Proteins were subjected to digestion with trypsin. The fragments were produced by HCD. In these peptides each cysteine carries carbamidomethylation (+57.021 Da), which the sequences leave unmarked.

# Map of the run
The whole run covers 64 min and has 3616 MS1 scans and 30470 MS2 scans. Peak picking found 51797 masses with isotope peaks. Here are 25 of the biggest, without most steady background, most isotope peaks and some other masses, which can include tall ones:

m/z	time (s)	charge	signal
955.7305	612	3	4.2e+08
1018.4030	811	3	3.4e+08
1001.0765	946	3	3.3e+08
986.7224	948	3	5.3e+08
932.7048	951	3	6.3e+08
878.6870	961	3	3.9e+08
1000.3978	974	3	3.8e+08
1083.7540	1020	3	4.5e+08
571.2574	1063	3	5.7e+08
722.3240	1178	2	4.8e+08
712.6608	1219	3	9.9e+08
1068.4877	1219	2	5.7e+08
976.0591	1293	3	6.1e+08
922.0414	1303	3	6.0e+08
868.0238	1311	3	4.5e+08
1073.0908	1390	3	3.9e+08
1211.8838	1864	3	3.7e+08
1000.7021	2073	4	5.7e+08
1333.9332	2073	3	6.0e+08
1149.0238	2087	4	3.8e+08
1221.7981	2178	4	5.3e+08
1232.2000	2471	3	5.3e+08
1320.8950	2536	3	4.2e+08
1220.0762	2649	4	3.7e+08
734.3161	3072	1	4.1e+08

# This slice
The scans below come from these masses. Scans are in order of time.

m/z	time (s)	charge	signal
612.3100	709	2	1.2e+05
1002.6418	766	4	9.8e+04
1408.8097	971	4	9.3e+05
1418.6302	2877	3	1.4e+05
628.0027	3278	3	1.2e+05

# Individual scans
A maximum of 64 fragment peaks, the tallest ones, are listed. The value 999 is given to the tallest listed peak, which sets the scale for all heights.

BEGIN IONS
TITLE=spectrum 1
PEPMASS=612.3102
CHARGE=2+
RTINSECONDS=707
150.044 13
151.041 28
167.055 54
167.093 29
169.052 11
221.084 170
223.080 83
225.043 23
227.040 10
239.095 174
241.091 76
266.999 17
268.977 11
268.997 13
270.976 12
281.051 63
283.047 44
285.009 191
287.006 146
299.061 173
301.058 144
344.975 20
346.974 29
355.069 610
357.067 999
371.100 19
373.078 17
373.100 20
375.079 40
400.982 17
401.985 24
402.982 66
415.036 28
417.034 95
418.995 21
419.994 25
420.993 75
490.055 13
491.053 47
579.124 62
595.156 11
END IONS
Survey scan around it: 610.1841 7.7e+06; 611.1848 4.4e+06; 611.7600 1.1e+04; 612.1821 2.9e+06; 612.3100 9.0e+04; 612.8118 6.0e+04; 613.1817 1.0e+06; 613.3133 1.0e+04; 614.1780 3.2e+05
Match: HATEKHSATGGK
Match confidence: 0.60
Assignments: none

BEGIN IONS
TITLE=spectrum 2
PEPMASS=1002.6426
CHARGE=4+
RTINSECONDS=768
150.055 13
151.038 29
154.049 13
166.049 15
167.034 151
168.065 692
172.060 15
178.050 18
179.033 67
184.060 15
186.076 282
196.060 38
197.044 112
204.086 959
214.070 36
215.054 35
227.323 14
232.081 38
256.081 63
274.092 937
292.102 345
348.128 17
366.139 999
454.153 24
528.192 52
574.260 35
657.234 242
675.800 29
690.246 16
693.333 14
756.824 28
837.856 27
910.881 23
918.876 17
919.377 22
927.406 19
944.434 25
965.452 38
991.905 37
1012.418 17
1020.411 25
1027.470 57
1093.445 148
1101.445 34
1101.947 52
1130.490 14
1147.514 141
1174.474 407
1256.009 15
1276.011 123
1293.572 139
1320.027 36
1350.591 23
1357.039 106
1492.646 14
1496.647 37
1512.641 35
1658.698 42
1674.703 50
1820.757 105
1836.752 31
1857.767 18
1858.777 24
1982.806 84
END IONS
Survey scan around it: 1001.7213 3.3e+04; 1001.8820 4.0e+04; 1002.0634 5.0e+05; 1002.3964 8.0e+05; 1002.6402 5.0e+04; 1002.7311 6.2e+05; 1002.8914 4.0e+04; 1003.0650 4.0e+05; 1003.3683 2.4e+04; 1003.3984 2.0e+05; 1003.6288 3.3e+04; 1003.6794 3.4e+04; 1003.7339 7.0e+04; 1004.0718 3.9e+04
Match: unknown

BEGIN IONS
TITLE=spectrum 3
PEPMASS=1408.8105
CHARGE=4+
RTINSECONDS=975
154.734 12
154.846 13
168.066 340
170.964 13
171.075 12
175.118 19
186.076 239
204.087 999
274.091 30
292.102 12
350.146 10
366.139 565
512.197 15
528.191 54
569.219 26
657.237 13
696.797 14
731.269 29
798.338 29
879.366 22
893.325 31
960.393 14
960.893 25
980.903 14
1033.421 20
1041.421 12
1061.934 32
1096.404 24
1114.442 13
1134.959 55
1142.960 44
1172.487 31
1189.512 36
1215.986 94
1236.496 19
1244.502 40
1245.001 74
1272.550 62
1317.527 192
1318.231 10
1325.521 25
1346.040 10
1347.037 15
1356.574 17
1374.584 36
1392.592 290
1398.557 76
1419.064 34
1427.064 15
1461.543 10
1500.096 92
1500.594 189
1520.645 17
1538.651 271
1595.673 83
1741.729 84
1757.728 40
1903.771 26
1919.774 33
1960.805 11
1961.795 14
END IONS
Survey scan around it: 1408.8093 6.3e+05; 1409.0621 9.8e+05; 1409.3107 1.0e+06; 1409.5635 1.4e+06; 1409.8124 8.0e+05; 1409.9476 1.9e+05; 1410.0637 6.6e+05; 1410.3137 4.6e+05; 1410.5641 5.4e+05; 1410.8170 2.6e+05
Match: unassigned

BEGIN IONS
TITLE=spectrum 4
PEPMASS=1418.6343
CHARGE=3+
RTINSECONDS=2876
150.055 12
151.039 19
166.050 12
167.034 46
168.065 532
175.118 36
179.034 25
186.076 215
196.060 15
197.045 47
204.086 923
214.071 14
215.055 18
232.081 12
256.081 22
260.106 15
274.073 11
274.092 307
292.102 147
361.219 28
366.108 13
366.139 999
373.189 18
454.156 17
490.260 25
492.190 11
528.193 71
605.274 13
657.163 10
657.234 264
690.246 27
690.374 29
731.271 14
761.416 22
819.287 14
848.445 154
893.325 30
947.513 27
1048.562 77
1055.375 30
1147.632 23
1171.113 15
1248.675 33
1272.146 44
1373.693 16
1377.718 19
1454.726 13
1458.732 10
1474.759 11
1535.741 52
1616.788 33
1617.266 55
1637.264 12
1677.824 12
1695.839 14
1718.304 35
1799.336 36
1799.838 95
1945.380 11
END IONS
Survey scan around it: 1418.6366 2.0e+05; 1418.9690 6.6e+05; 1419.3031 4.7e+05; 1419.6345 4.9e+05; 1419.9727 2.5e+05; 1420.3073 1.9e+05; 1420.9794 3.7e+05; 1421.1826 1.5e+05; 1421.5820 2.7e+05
Match: KLQHFHRTVLNFSSATDLLCR with an N-glycan of about 1711 Da, composition not settled
Match confidence: 0.90
Assignments: HexNAc-2H2O oxonium at 168.065; y1 at 175.118; HexNAc-H2O oxonium at 186.076; HexNAc oxonium at 204.086; NeuAc-H2O oxonium at 274.092; NeuAc oxonium at 292.102; HexHexNAc oxonium at 366.139; Hex2HexNAc oxonium at 528.193; HexHexNAcNeuAc oxonium at 657.234; b12 2+ at 761.416; b7 at 947.513; b8 at 1048.562; b9 at 1147.632; Y0 2+ at 1272.146; Y1 2+ at 1373.693; Y5 2+ at 1718.304

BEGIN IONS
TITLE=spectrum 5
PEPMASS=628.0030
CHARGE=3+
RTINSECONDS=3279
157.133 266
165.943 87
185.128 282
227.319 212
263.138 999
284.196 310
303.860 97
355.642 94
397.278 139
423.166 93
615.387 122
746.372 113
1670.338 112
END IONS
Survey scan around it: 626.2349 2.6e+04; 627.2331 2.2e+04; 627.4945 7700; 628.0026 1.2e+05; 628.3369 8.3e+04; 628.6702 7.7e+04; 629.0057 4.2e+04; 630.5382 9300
Match: LAVIYTSEENFVIGQAK
Match confidence: 0.90
Assignments: a2 at 157.133; b2 at 185.128; b3 at 284.196; b4 at 397.278; y6 at 615.387

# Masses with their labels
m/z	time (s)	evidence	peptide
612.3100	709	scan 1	HATEKHSATGGK (uncertain)
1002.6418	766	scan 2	unlabelled
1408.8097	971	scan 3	unlabelled
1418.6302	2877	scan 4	KLQHFHRTVLNFSSATDLLCR with an N-glycan of about 1711 Da, composition not settled
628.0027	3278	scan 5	LAVIYTSEENFVIGQAK